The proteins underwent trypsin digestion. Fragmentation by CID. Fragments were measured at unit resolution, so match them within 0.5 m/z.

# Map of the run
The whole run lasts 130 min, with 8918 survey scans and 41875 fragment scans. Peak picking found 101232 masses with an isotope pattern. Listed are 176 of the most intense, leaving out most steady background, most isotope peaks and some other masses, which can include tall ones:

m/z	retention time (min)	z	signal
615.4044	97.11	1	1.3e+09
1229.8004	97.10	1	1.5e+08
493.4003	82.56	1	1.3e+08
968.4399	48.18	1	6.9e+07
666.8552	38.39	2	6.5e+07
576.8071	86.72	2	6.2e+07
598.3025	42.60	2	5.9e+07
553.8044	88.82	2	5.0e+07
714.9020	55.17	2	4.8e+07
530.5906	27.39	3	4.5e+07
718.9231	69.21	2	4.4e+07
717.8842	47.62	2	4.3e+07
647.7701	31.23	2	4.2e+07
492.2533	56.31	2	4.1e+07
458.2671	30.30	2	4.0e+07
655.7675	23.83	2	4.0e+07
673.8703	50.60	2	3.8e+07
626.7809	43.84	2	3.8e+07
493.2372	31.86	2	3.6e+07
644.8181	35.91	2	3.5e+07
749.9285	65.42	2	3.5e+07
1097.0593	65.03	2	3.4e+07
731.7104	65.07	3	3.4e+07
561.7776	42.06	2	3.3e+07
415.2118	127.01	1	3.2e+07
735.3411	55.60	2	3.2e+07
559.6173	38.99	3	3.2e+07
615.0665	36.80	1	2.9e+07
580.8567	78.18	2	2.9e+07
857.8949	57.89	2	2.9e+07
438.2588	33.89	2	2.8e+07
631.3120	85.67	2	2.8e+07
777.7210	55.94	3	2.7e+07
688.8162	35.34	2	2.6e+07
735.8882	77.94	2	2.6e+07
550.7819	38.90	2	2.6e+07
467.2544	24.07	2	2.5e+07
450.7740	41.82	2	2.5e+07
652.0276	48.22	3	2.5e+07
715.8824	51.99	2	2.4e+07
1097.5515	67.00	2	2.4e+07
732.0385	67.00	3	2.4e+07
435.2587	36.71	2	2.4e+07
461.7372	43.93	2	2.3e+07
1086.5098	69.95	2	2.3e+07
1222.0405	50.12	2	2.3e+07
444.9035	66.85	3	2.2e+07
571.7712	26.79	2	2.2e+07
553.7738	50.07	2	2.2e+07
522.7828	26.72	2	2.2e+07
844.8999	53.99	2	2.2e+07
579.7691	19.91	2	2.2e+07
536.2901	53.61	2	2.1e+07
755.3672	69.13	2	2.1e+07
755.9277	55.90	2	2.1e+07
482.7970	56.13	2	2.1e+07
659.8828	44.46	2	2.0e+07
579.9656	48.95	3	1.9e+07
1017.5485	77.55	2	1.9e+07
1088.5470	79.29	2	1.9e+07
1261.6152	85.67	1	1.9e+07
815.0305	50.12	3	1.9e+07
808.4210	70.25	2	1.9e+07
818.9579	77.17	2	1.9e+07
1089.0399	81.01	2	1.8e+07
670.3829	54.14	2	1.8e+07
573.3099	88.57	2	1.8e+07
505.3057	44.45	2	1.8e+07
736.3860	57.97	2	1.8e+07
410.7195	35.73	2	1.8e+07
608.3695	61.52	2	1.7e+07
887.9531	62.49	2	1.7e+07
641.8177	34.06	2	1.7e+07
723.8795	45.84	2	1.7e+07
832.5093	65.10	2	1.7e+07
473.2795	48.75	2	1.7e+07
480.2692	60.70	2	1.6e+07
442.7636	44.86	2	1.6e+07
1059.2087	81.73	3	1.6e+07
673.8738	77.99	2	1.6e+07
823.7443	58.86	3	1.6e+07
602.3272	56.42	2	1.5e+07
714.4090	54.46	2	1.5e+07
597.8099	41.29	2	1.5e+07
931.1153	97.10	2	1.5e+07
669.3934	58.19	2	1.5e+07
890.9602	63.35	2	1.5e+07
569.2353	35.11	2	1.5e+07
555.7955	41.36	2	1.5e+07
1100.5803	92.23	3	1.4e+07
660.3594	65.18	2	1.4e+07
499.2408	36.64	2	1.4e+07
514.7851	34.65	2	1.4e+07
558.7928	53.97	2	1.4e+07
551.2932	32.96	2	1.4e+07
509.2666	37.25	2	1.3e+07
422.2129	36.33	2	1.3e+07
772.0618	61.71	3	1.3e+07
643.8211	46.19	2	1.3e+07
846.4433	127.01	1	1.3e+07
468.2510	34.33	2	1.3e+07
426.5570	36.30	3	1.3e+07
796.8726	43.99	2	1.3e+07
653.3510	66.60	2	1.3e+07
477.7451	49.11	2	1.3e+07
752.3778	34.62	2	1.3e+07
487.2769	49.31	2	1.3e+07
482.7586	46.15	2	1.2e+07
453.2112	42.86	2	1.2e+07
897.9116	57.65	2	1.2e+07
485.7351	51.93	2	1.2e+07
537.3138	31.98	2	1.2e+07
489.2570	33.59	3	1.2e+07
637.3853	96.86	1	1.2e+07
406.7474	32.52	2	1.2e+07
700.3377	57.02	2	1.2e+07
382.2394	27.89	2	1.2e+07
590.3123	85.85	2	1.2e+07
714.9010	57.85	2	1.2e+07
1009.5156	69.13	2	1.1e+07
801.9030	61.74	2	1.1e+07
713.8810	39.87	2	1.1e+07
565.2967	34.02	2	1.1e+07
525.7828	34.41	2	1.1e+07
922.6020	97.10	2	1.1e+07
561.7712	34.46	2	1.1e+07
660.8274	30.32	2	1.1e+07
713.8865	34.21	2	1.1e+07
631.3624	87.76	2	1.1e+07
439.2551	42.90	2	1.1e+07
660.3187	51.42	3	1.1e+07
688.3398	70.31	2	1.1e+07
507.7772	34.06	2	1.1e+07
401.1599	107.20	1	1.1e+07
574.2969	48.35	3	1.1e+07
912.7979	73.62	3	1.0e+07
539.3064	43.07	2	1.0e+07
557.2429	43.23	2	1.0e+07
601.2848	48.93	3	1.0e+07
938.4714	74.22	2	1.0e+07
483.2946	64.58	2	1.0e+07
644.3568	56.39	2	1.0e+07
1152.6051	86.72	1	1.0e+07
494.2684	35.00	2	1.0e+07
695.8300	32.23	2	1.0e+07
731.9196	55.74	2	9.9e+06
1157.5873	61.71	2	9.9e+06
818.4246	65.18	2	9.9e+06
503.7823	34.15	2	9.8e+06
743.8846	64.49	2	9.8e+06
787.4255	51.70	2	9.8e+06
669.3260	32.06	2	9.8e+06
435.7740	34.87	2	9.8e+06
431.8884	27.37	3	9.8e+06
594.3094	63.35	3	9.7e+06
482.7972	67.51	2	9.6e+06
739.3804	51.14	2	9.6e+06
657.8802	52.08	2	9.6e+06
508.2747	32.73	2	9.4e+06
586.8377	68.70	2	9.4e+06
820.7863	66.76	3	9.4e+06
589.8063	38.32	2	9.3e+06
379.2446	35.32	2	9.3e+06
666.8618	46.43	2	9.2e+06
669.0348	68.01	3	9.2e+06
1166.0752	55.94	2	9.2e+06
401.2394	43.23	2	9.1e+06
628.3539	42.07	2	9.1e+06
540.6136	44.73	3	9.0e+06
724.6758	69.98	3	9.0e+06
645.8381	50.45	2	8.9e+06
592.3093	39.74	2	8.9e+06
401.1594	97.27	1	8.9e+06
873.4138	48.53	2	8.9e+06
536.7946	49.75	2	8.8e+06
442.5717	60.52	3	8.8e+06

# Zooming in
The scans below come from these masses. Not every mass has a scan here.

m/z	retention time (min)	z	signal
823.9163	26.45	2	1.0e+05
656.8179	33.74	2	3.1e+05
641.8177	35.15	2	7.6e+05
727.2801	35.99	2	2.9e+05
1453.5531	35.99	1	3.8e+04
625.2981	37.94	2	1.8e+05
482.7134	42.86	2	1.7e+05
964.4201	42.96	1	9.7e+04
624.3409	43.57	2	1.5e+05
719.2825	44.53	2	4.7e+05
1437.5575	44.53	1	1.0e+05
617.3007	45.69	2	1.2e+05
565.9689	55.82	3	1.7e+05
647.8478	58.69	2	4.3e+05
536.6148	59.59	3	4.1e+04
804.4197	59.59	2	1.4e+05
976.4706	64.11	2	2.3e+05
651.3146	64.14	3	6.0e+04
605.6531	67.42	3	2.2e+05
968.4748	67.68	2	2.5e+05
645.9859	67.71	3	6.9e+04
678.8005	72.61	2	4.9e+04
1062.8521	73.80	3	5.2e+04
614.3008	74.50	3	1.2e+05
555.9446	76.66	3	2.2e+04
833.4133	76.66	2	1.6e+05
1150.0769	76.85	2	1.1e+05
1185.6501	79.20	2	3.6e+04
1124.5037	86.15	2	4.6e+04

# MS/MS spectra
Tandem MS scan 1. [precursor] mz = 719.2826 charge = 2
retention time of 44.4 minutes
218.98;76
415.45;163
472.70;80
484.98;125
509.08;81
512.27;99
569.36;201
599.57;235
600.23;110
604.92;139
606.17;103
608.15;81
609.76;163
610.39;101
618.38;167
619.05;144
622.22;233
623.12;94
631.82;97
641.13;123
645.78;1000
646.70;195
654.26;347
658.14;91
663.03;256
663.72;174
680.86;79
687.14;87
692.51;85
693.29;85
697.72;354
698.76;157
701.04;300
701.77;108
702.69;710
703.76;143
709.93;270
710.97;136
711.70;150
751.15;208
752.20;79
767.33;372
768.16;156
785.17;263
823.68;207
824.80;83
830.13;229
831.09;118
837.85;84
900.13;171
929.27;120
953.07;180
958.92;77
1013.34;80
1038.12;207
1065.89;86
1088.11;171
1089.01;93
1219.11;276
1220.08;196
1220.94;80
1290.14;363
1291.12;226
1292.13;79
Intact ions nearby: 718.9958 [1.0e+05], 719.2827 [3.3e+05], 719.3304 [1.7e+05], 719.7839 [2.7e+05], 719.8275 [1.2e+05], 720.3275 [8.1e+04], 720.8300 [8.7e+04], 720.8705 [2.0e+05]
Assignment: IEEIDDDEEMAE - 0.99
What each peak is: 218.98 [y2] | 484.98 [b4] | 600.23 [b5] | 608.15 [y5] | 709.93 [precursor-H2O(2+)] | 830.13 [b7] | 831.09 [b7+i] | 837.85 [y7] | 953.07 [y8] | 958.92 [b8] | 1065.89 [y9] | 1088.11 [b9] | 1089.01 [b9+i] | 1219.11 [b10] | 1220.08 [b10+i] | 1290.14 [b11] | 1291.12 [b11+i]

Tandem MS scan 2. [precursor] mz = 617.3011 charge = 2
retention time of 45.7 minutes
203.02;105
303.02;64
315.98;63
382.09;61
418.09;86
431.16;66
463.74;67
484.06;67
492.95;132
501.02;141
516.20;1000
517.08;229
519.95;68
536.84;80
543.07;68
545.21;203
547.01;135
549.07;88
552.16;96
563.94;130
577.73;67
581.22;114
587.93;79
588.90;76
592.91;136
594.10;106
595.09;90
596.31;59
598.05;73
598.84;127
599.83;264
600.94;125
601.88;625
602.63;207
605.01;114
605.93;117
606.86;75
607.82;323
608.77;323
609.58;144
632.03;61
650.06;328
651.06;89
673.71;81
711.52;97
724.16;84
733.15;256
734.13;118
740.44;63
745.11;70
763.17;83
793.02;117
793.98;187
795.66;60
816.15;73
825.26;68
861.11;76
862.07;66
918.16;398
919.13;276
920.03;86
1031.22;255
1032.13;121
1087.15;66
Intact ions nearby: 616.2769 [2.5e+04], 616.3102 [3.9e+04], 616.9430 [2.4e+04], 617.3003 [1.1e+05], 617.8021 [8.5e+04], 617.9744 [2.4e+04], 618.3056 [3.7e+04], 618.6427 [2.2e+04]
Assignment: AMLGQWEEAAK - 0.99
What each peak is: 203.02 [b2] | 315.98 [b3] | 418.09 [y4] | 431.16 [y7(2+)] | 484.06 [b5-NH3] | 501.02 [b5] | 516.20 [y9(2+)] | 547.01 [y5] | 607.82 [precursor-H2O(2+)] | 733.15 [y6] | 734.13 [y6+i] | 816.15 [b7] | 861.11 [y7] | 918.16 [y8] | 919.13 [y8+i] | 1031.22 [y9] | 1032.13 [y9+i] | 1087.15 [b10]

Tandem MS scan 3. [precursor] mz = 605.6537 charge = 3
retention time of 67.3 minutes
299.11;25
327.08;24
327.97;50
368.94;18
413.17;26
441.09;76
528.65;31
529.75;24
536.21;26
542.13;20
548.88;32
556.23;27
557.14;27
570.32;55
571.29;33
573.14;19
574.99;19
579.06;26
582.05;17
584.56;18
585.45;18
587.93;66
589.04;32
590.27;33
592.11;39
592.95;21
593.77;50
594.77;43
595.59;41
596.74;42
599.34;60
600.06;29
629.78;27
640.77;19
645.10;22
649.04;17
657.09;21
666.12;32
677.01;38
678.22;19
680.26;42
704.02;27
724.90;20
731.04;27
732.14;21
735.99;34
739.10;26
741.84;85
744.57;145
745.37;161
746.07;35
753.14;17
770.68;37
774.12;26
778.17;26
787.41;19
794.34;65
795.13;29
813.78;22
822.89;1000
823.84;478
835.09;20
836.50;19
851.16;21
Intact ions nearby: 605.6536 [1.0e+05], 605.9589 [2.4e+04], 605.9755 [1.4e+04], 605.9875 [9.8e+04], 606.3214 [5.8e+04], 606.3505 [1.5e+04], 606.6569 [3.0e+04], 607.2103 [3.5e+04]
Assignment: GIGVETLHYLNDGLWK - 0.98
What each peak is: 741.84 [b14(2+)] | 745.37 [y12(2+)] | 822.89 [y14(2+)]

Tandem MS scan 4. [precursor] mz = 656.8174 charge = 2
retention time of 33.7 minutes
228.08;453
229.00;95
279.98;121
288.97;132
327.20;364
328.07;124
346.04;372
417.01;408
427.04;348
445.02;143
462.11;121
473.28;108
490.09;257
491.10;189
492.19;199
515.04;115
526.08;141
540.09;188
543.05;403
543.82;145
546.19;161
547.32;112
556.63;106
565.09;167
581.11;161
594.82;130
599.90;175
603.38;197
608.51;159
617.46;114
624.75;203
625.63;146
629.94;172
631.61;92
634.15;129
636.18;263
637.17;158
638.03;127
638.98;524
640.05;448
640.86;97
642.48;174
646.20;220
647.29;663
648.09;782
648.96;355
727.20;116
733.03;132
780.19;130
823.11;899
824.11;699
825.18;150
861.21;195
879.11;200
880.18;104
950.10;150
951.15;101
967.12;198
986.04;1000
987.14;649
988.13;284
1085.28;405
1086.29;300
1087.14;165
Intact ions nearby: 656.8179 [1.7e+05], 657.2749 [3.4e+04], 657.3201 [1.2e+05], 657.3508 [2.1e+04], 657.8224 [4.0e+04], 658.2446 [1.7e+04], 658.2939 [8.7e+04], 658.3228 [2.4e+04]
Assignment: INVYYNEAGGGR - 0.99
What each peak is: 228.08 [b2] | 288.97 [y3] | 327.20 [b3] | 346.04 [y4] | 417.01 [y5] | 462.11 [a4] | 490.09 [b4] | 543.05 [y10(2+)] | 546.19 [y6] | 636.18 [b5-NH3] | 823.11 [y8] | 879.11 [b7-NH3] | 880.18 [b7-NH3+i] | 967.12 [b8] | 986.04 [y9] | 987.14 [y9+i] | 1085.28 [y10] | 1086.29 [y10+i]

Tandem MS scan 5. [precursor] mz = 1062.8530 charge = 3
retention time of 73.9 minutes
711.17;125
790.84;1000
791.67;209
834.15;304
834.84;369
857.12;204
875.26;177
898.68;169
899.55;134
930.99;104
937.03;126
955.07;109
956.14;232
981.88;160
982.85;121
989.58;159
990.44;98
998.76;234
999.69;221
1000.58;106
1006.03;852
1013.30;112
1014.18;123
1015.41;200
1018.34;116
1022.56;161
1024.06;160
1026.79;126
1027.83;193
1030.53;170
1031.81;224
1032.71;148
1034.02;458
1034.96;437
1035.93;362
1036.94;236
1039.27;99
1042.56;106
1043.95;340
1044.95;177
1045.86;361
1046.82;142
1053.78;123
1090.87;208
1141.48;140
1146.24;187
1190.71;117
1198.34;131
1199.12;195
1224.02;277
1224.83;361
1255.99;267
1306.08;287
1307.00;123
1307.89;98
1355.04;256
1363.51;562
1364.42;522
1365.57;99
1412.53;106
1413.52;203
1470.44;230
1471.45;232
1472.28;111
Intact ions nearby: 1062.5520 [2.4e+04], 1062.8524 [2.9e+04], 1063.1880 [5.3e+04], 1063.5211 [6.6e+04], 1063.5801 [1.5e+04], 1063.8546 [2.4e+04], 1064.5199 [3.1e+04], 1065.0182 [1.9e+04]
Assignment: VFDVDTNNTIASLESPPSESWQLQFHPK - 0.99
What each peak is: 790.84 [y13(2+)] | 834.84 [y14(2+)] | 1141.48 [y20(2+)] | 1190.71 [b11] | 1255.99 [y22(2+)] | 1306.08 [y23(2+)] | 1363.51 [y24(2+)] | 1413.52 [y25(2+)]

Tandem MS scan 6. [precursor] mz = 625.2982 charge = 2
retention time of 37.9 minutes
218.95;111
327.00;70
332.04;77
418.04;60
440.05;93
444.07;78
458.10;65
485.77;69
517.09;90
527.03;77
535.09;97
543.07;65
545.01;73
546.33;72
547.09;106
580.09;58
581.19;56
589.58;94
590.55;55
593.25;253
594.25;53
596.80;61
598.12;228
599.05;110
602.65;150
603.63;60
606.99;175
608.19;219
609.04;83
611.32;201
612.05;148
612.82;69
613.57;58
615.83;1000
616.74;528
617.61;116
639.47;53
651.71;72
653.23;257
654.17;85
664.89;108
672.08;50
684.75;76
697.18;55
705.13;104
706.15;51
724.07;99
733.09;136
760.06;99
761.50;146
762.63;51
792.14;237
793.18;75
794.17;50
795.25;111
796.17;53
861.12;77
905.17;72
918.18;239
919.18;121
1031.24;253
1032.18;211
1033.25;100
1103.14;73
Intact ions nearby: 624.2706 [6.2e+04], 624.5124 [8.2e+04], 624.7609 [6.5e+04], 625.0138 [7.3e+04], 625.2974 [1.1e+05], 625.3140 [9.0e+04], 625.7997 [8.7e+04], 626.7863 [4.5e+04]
Against scan 2, the neutral mass is about 15.99 Da heavier. Shared peaks include scan 2's y4, y5, y6, y7, y8 and y9. Moved by the same mass: that scan's b2 to 218.95, b3 to 332.04, b5 to 517.09, b10 to 1103.14.
Assignment: AM[Oxidation]LGQWEEAAK - 0.99
What each peak is: 218.95 [b2] | 332.04 [b3] | 418.04 [y4] | 517.09 [b5] | 547.09 [y5] | 589.58 [y10(2+)] | 615.83 [precursor-H2O(2+)] | 733.09 [y6] | 861.12 [y7] | 918.18 [y8] | 919.18 [y8+i] | 1031.24 [y9] | 1103.14 [b10]

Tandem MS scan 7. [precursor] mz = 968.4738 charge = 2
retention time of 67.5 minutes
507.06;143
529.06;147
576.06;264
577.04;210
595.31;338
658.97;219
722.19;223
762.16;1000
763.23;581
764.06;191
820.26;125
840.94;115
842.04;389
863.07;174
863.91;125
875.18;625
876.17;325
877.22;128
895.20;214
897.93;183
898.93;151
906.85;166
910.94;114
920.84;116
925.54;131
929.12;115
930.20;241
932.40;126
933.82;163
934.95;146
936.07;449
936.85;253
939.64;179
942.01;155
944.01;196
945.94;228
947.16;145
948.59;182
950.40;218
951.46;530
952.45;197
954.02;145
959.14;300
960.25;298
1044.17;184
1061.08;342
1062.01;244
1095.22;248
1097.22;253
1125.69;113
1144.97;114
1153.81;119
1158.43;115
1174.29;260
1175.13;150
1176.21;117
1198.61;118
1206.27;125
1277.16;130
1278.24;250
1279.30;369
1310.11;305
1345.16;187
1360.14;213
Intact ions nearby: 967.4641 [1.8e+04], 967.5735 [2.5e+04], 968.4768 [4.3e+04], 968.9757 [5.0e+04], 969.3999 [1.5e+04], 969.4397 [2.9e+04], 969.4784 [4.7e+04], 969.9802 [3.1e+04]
Assignment: MLDADITDSVIGEGC[Carbamidomethyl]VIK - 0.90
What each peak is: 576.06 [y5] | 658.97 [b6] | 762.16 [y7] | 763.23 [y7+i] | 875.18 [y8 or b8] | 959.14 [precursor-H2O(2+)] | 1061.08 [y10 or b10] | 1174.29 [b11] | 1175.13 [b11+i]

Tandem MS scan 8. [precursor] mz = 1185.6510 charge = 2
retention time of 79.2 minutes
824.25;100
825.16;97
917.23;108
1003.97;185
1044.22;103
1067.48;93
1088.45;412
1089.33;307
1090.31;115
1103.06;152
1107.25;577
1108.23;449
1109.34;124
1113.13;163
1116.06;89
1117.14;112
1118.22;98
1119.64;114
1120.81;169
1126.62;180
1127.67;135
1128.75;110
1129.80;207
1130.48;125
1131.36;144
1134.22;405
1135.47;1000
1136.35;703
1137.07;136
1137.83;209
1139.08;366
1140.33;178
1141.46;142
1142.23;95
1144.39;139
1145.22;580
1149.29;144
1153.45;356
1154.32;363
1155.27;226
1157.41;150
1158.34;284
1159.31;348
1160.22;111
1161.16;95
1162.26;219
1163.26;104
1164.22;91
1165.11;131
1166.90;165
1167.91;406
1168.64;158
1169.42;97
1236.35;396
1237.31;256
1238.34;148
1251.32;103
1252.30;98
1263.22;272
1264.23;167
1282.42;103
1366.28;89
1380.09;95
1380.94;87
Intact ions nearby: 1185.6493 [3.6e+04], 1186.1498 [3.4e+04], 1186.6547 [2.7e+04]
Assignment: GLIKPGESVLIEPTSGNTGIGLAF - 0.30
What each peak is: 1107.25 [b11] | 1108.23 [b11+i] | 1134.22 [y12] | 1236.35 [b12] | 1237.31 [b12+i] | 1263.22 [y13] | 1264.23 [y13+i]

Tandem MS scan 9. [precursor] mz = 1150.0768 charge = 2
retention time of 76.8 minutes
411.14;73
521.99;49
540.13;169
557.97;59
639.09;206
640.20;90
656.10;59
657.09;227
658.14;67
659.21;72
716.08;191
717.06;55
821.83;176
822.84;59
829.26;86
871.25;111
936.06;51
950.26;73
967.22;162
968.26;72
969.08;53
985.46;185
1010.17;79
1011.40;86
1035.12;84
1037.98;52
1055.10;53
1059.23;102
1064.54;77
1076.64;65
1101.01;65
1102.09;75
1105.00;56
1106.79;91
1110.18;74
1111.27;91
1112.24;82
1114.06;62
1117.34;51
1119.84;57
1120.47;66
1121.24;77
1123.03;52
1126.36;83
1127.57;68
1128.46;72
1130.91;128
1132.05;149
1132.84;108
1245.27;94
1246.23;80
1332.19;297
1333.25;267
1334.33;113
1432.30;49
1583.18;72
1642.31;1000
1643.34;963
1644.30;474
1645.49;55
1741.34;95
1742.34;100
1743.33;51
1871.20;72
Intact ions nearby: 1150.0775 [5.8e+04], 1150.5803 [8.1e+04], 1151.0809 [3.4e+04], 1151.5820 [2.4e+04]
Assignment: ETVVEVPNVSWDDIGGLENVK - 0.99
What each peak is: 540.13 [b5-H2O] | 557.97 [b5] | 639.09 [b6-H2O] | 640.20 [b6-H2O+i] | 657.09 [b6] | 658.14 [b6+i] | 659.21 [y6] | 716.08 [y7] | 717.06 [y7+i] | 821.83 [y15(2+)] | 829.26 [y8] | 871.25 [y16(2+)] | 950.26 [b9-NH3] | 967.22 [b9] | 968.26 [b9+i] | 985.46 [y18(2+)] | 1035.12 [y19(2+)] | 1059.23 [y10] | 1245.27 [y11] | 1246.23 [y11+i] | 1332.19 [y12] | 1333.25 [y12+i]

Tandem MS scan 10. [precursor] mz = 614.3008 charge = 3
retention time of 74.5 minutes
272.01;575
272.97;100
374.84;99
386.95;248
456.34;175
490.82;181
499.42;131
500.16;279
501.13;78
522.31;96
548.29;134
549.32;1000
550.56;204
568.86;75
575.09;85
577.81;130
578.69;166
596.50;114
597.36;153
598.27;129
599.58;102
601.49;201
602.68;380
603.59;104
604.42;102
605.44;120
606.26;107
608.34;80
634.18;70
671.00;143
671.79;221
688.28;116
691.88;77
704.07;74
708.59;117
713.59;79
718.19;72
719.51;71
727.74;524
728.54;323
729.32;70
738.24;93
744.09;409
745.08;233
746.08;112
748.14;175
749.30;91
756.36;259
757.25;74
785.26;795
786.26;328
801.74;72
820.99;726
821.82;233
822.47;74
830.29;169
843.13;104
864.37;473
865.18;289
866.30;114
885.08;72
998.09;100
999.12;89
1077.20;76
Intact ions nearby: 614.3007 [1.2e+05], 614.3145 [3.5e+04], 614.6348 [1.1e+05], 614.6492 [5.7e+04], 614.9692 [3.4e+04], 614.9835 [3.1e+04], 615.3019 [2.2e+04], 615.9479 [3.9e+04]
Assignment: DHWYPVSLVEDLDPR - 0.99
What each peak is: 272.01 [y2] | 386.95 [y3] | 490.82 [b8-H2O(2+)] | 500.16 [y4] | 501.13 [y4+i] | 522.31 [y9(2+)] | 549.32 [b9(2+)] | 608.34 [precursor-H2O(3+)] | 727.74 [b12(2+)] | 744.09 [y6] | 745.08 [y6+i] | 785.26 [b13(2+)] | 843.13 [y7] | 885.08 [b7]

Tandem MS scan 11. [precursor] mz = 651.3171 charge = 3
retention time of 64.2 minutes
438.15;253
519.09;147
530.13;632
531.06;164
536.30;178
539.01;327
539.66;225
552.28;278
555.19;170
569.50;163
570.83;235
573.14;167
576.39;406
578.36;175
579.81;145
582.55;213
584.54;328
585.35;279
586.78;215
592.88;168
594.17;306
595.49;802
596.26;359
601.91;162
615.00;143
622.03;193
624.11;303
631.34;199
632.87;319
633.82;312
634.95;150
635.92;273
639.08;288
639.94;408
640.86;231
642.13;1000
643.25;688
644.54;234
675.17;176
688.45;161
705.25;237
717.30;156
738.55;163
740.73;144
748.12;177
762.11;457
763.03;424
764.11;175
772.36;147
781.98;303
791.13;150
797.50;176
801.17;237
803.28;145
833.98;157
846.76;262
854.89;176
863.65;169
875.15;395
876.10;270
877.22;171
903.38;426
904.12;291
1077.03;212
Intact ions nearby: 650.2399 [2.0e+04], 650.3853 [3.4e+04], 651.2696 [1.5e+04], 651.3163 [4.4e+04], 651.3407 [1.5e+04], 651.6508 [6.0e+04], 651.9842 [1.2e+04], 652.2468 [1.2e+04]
Against scan 7, the neutral mass is about 16.00 Da heavier. The peaks in common include scan 7's y5 and y7. Shifted by that mass: that scan's b6 to 675.17.
Assignment: M[Oxidation]LDADITDSVIGEGC[Carbamidomethyl]VIK - 0.99
What each peak is: 519.09 [y4] | 530.13 [b10-H2O(2+)] | 539.01 [b10(2+)] | 576.39 [y5] | 595.49 [b11(2+)] | 624.11 [b12(2+)] | 639.08 [y12(2+)] | 675.17 [b6] | 705.25 [y6] | 717.30 [b14(2+)] | 762.11 [y7] | 846.76 [b16(2+) or y16(2+)] | 875.15 [y8] | 876.10 [y8+i] | 903.38 [b17(2+) or y17(2+)]

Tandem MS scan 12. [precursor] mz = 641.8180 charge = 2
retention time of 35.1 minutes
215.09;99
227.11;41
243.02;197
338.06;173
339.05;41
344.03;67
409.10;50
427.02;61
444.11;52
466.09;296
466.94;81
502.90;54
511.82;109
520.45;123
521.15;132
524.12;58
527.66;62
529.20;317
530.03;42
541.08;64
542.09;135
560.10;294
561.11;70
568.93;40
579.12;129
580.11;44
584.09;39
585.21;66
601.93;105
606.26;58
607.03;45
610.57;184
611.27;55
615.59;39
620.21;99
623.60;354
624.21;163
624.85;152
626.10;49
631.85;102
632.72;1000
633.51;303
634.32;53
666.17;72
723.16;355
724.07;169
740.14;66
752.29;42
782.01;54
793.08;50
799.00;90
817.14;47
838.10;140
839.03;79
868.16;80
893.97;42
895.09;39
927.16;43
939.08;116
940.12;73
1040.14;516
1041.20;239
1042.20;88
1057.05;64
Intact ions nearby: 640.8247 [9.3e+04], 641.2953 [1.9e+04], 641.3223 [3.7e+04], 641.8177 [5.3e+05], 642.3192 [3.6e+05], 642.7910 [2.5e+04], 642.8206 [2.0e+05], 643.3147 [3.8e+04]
Assignment: IETTDGSLGAYR - 0.99
What each peak is: 215.09 [a2] | 243.02 [b2] | 338.06 [y2] | 344.03 [b3] | 409.10 [y3] | 427.02 [b4-H2O] | 466.09 [y4] | 466.94 [y4+i] | 520.45 [y10(2+)] | 542.09 [b5-H2O] | 560.10 [b5] | 579.12 [y5] | 580.11 [y5+i] | 585.21 [y11(2+)] | 632.72 [precursor-H2O(2+)] | 666.17 [y6] | 723.16 [y7] | 724.07 [y7+i] | 817.14 [b8] | 838.10 [y8] | 839.03 [y8+i] | 927.16 [b10-H2O] | 939.08 [y9] | 940.12 [y9+i] | 1040.14 [y10] | 1041.20 [y10+i]

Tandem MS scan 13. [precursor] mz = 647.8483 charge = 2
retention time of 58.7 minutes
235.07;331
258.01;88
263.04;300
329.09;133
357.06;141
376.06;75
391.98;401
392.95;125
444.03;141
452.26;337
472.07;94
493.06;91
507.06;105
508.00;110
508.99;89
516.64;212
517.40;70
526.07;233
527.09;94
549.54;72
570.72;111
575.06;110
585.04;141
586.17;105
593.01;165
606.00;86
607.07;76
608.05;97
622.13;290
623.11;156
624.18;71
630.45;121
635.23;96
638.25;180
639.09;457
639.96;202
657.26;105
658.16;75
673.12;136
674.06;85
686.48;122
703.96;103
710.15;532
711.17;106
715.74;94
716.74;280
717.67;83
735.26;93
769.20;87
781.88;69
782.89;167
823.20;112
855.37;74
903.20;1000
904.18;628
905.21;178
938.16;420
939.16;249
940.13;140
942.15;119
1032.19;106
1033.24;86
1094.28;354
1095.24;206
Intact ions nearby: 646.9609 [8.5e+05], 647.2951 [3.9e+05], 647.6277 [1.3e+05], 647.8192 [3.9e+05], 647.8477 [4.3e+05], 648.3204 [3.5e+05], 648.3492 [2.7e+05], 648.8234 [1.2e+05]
Assignment: SLGVDLAIDYTK - 0.99
What each peak is: 258.01 [b3] | 329.09 [a4] | 357.06 [b4] | 444.03 [a5] | 472.07 [b5] | 508.00 [y4-H2O] | 526.07 [y4] | 527.09 [y4+i] | 585.04 [b6] | 622.13 [y5-NH3] | 623.11 [y5-NH3+i] | 710.15 [y6] | 711.17 [y6+i] | 769.20 [b8] | 823.20 [y7] | 938.16 [y8] | 939.16 [y8+i] | 1094.28 [y10] | 1095.24 [y10+i]

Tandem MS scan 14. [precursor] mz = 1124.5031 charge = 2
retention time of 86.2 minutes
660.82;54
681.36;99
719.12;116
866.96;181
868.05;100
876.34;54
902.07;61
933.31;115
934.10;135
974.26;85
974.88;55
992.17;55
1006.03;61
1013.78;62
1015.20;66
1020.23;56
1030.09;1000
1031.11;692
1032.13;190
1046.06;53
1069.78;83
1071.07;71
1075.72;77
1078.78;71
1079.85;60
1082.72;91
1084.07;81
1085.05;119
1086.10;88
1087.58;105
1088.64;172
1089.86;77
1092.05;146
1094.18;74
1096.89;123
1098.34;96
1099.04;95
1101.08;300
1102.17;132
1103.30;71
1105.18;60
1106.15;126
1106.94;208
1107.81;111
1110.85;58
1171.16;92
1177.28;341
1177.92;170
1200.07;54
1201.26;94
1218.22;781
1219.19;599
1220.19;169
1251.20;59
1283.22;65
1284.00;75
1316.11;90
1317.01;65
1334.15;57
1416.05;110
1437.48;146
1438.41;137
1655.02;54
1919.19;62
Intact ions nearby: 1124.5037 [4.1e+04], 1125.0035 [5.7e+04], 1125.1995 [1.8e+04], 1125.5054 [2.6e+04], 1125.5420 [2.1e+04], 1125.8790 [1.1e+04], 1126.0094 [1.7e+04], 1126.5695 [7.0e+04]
Assignment: unidentified

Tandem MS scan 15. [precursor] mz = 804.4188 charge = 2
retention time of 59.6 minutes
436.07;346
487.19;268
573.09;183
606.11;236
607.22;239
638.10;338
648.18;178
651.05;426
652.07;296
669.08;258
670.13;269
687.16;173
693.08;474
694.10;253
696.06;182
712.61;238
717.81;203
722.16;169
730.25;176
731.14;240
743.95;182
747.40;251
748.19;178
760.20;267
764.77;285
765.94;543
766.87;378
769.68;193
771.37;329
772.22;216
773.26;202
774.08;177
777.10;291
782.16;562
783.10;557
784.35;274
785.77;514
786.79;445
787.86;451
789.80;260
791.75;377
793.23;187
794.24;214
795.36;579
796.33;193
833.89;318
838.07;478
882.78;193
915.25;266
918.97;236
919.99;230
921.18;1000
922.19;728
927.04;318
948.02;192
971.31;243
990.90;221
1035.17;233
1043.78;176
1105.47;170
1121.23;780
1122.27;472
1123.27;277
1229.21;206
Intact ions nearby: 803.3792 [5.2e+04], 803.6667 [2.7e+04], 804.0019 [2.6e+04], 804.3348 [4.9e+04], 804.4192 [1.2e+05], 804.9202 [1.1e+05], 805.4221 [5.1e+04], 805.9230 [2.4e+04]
Assignment: ASNTLSIIDSGIGMTK - 0.90
What each peak is: 436.07 [y4] | 487.19 [b5] | 606.11 [y6] | 669.08 [b7-H2O] | 670.13 [b7-NH3] | 687.16 [b7] | 693.08 [y7] | 694.10 [y7+i] | 795.36 [precursor-H2O(2+)] | 915.25 [b9] | 921.18 [y9] | 922.19 [y9+i] | 1121.23 [y11] | 1122.27 [y11+i] | 1229.21 [b13]

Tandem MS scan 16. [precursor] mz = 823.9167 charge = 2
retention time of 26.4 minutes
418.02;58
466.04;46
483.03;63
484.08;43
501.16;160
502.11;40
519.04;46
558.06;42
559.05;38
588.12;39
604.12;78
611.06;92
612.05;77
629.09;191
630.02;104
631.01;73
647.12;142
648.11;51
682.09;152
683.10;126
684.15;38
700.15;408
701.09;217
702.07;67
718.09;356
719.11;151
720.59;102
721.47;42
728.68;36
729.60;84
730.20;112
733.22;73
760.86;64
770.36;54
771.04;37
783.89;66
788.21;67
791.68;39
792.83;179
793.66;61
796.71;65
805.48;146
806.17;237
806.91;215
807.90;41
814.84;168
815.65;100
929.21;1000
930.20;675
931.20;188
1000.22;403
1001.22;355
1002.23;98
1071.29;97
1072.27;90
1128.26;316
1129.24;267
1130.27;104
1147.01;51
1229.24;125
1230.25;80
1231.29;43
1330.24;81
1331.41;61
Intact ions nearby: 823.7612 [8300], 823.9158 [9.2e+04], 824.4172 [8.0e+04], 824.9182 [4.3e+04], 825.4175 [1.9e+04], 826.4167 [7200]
Assignment: TSQTTGAAPVEGETVAK - 0.99
What each peak is: 519.04 [b5] | 558.06 [b6-H2O] | 604.12 [y6] | 629.09 [b7-H2O] | 647.12 [b7] | 648.11 [b7+i] | 700.15 [b8-H2O] | 718.09 [b8] | 719.11 [b8+i] | 729.60 [y15(2+)] | 733.22 [y7] | 814.84 [precursor-H2O(2+)] | 929.21 [y9] | 930.20 [y9+i] | 1000.22 [y10] | 1071.29 [y11] | 1128.26 [y12] | 1129.24 [y12+i] | 1229.24 [b13 or y13] | 1330.24 [b14 or y14]

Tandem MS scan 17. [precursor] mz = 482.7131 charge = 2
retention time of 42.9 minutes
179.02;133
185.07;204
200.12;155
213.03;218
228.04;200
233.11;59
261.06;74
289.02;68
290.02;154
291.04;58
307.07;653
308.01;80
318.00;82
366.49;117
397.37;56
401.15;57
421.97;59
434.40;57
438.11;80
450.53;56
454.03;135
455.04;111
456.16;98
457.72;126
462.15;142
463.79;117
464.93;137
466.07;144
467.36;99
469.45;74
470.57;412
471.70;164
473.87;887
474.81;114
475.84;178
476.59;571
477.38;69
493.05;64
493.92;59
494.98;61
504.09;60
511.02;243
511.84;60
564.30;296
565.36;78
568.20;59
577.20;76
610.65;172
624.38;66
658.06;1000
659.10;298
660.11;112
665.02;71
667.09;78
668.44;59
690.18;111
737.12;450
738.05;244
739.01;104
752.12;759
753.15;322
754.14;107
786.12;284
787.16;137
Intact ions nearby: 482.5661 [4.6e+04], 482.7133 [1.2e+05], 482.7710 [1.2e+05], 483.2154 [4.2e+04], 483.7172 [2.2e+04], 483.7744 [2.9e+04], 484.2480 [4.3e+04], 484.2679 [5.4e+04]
Assignment: NIPEGFQC[Carbamidomethyl] - 0.98
What each peak is: 179.02 [y1] | 200.12 [a2] | 228.04 [b2] | 289.02 [y2-H2O] | 290.02 [y2-NH3] | 307.07 [y2] | 454.03 [y3 or b4] | 473.87 [precursor-H2O(2+)] | 511.02 [y4 or b5] | 658.06 [b6] | 659.10 [b6+i] | 737.12 [y6] | 738.05 [y6+i] | 786.12 [b7] | 787.16 [b7+i]

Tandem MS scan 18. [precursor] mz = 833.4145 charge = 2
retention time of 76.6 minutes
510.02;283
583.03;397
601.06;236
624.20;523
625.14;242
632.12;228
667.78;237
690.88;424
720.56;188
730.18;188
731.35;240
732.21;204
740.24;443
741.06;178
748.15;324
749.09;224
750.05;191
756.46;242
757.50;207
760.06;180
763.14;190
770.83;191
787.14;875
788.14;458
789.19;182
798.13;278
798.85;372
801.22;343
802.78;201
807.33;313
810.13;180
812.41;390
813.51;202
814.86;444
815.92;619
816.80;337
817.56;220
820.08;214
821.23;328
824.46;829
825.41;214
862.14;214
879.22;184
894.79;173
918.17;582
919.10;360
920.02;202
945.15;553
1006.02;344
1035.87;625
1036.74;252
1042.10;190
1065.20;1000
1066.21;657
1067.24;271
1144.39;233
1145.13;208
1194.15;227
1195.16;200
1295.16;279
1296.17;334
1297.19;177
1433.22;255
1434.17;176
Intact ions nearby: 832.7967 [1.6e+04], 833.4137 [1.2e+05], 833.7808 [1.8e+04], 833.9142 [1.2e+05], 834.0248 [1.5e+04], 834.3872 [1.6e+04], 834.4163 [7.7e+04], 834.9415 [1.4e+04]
Assignment: VSLATEFMYNYLSK - 0.99
What each peak is: 510.02 [y4] | 583.03 [b6-H2O] | 601.06 [b6] | 624.20 [y5] | 625.14 [y5+i] | 730.18 [b7-H2O] | 740.24 [y12(2+)] | 748.15 [b7] | 787.14 [y6] | 788.14 [y6+i] | 824.46 [precursor-H2O(2+)] | 879.22 [b8] | 918.17 [y7] | 919.10 [y7+i] | 1065.20 [y8] | 1066.21 [y8+i]

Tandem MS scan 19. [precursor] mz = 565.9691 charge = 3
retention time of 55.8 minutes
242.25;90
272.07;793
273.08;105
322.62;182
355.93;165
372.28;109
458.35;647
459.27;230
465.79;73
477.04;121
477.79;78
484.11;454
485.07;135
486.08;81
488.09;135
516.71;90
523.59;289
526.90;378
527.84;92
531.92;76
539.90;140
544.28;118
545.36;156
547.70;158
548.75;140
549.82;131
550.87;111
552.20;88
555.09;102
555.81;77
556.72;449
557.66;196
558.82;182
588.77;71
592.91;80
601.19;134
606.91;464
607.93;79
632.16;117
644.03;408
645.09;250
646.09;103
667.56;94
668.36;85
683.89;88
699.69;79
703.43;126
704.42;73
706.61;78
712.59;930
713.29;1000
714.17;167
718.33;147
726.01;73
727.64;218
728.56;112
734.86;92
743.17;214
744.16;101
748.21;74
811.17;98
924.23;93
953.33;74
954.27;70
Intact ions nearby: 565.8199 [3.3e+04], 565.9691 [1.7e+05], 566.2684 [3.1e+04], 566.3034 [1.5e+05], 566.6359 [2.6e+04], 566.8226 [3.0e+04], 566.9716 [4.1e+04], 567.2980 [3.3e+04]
Assignment: IKPLC[Carbamidomethyl]DLLVC[Carbamidomethyl]PDPR - 0.85
What each peak is: 272.07 [y2] | 322.62 [y5(2+)] | 372.28 [y6(2+)] | 484.11 [y4] | 526.90 [b9(2+)] | 606.91 [b10(2+)] | 644.03 [y5] | 713.29 [b12(2+)] | 727.64 [y12(2+)] | 743.17 [y6] | 744.16 [y6+i] | 953.33 [b8]

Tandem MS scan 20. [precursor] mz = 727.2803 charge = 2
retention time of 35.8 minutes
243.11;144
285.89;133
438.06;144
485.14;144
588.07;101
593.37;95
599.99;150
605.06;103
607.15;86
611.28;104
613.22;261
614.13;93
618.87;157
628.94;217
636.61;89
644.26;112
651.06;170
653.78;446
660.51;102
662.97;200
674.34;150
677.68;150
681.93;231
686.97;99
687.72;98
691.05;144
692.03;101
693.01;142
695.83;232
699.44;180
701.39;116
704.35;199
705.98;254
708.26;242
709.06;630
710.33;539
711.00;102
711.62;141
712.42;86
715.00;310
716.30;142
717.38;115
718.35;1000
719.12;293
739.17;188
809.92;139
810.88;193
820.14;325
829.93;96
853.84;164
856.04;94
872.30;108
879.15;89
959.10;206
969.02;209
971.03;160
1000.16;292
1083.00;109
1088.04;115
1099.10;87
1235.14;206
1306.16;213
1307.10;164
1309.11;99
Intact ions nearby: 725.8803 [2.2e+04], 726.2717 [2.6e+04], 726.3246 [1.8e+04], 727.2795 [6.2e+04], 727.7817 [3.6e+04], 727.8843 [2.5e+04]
Relative to scan 1, the neutral mass is about 16.00 Da heavier. The peaks in common include scan 1's b4, b5, b7, b8 and b9. Shifted by that mass: scan 1's b10 to 1235.14, b11 to 1306.16, y7 to 853.84, y8 to 969.02.
Assignment: IEEIDDDEEM[Oxidation]AE - 0.99
What each peak is: 485.14 [b4] | 599.99 [b5] | 715.00 [b6] | 718.35 [precursor-H2O(2+)] | 739.17 [y6] | 829.93 [b7] | 853.84 [y7] | 959.10 [b8] | 969.02 [y8] | 1088.04 [b9] | 1235.14 [b10] | 1306.16 [b11] | 1307.10 [b11+i]

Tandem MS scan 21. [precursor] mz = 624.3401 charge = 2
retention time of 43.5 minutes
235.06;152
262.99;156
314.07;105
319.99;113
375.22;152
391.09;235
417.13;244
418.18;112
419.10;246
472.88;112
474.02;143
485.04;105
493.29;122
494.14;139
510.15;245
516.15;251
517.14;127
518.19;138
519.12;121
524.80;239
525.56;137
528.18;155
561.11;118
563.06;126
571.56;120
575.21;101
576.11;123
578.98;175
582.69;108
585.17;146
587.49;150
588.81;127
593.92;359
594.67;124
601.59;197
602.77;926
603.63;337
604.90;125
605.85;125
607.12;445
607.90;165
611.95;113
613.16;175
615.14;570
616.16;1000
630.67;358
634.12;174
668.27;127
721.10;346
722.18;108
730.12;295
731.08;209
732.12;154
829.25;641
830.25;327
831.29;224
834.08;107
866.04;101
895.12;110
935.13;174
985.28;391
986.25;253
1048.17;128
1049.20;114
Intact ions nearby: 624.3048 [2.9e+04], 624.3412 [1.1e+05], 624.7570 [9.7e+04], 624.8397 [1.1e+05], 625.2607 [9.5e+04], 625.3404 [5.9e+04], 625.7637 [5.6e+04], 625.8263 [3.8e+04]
Assignment: YVGVVDVVNQR - 0.99
What each peak is: 235.06 [a2] | 262.99 [b2] | 319.99 [b3] | 391.09 [a4] | 417.13 [y3] | 419.10 [b4] | 493.29 [y9(2+)] | 516.15 [y4] | 518.19 [b5] | 730.12 [y6] | 829.25 [y7] | 830.25 [y7+i] | 985.28 [y9] | 986.25 [y9+i]

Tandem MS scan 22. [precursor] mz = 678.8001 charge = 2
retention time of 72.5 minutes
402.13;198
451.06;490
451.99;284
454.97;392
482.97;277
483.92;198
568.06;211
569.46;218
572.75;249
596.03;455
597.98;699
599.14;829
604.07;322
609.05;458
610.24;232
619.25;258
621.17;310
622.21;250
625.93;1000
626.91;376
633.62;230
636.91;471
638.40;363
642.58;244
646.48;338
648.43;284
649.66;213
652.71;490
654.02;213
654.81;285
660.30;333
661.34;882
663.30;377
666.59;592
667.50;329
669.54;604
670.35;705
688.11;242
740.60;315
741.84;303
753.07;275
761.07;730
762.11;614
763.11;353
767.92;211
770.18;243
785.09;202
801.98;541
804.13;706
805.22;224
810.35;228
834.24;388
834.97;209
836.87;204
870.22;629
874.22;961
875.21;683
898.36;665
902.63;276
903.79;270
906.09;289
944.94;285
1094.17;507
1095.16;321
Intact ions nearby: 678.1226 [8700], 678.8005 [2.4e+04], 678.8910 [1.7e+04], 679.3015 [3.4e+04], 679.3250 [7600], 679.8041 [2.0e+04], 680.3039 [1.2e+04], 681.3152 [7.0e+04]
Assignment: DM[Oxidation]GYLYFFER - 0.99
What each peak is: 451.06 [y3] | 482.97 [b4] | 596.03 [b5] | 597.98 [y4] | 621.17 [y9(2+)] | 669.54 [precursor-H2O(2+)] | 761.07 [y5] | 874.22 [y6] | 875.21 [y6+i] | 906.09 [b7] | 1094.17 [y8] | 1095.16 [y8+i]

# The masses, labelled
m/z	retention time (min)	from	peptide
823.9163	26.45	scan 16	TSQTTGAAPVEGETVAK
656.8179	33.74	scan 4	INVYYNEAGGGR
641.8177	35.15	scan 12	IETTDGSLGAYR
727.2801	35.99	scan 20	IEEIDDDEEM[Oxidation]AE
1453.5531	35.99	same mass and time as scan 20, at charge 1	IEEIDDDEEM[Oxidation]AE
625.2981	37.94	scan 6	AM[Oxidation]LGQWEEAAK
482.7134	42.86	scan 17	NIPEGFQC[Carbamidomethyl]
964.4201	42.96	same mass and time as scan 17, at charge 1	NIPEGFQC[Carbamidomethyl]
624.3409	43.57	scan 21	YVGVVDVVNQR
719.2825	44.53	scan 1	IEEIDDDEEMAE
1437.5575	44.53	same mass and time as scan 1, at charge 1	IEEIDDDEEMAE
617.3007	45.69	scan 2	AMLGQWEEAAK
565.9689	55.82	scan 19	IKPLC[Carbamidomethyl]DLLVC[Carbamidomethyl]PDPR
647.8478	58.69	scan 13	SLGVDLAIDYTK
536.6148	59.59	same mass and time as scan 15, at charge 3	ASNTLSIIDSGIGMTK
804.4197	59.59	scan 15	ASNTLSIIDSGIGMTK
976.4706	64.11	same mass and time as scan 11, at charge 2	M[Oxidation]LDADITDSVIGEGC[Carbamidomethyl]VIK
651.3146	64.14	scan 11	M[Oxidation]LDADITDSVIGEGC[Carbamidomethyl]VIK
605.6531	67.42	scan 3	GIGVETLHYLNDGLWK
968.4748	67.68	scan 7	MLDADITDSVIGEGC[Carbamidomethyl]VIK
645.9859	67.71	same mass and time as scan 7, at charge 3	MLDADITDSVIGEGC[Carbamidomethyl]VIK
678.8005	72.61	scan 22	DM[Oxidation]GYLYFFER
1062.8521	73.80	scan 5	VFDVDTNNTIASLESPPSESWQLQFHPK
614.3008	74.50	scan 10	DHWYPVSLVEDLDPR
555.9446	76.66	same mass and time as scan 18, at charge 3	VSLATEFMYNYLSK
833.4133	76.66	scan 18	VSLATEFMYNYLSK
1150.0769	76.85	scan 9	ETVVEVPNVSWDDIGGLENVK
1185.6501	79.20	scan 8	GLIKPGESVLIEPTSGNTGIGLAF (only a guess)
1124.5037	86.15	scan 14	unassigned